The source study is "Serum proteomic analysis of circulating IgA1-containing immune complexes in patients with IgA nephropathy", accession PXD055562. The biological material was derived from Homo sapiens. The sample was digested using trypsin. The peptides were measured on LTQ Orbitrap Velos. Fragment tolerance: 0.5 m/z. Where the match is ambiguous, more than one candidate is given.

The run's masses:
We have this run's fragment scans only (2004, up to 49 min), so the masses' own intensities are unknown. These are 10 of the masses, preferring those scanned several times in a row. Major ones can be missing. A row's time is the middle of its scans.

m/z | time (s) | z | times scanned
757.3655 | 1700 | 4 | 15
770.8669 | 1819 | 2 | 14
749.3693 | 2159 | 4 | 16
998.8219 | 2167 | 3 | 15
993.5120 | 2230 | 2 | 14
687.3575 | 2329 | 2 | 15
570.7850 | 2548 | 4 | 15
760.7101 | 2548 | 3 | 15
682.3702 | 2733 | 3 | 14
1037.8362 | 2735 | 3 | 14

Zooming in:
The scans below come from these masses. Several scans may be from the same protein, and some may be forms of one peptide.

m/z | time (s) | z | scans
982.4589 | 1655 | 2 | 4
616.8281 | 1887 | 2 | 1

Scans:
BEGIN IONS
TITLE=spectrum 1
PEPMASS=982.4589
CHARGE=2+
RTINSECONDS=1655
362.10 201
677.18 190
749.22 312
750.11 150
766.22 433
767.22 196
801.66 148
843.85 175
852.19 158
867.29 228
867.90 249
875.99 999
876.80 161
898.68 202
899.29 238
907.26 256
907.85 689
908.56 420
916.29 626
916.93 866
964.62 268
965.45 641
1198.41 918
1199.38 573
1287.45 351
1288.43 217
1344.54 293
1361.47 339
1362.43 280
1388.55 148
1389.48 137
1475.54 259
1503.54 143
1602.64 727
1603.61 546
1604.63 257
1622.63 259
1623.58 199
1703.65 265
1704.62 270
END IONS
First choice: NVQFNYPHTSVTDVTQN [confident]
From: Inter-alpha-trypsin inhibitor heavy chain H2 (ITIH2, P19823)
Marked peaks: 362.10 y3; 677.18 y6; 1198.41 y11; 1361.47 y12; 1475.54 y13; 1622.63 y14; 875.99 y15++; 766.22 b6; 1287.45 b11; 1388.55 b12; 1503.54 b13; 1602.64 b14; 1703.65 b15; 852.19 b15++; 1344.54 y12-NH3; 749.22 b6-NH3; 916.29 b16++ or y16-H2O++; 750.11 b6-NH3 isotope; 767.22 b6 isotope; 1199.38 y11 isotope; 1288.43 b11 isotope; 1362.43 y12 isotope; 1389.48 b12 isotope; 1603.61 b14 isotope; 1623.58 y14 isotope; 1704.62 b15 isotope

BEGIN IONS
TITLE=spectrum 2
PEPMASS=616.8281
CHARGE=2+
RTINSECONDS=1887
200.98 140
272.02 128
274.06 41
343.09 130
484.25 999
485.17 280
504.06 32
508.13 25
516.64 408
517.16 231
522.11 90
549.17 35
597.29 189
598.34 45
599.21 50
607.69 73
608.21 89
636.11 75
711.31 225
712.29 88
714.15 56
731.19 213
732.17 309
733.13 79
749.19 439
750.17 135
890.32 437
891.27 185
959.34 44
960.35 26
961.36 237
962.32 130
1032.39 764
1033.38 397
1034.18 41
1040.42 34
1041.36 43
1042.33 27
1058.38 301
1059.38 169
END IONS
First choice: unknown

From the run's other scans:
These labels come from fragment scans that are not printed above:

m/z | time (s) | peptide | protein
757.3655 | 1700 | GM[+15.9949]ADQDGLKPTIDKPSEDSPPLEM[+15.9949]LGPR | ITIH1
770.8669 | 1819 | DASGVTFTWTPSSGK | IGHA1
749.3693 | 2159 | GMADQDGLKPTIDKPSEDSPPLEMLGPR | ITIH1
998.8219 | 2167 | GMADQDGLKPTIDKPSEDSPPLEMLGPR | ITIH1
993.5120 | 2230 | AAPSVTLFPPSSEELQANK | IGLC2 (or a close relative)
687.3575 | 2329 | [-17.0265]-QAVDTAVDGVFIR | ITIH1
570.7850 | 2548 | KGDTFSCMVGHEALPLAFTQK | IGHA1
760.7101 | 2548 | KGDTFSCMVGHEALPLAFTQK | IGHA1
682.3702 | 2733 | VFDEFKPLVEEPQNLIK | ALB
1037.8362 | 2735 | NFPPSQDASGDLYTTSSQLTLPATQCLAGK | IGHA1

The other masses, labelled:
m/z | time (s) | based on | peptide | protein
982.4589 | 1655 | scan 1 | NVQFNYPHTSVTDVTQN | ITIH2
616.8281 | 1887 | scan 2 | no label | -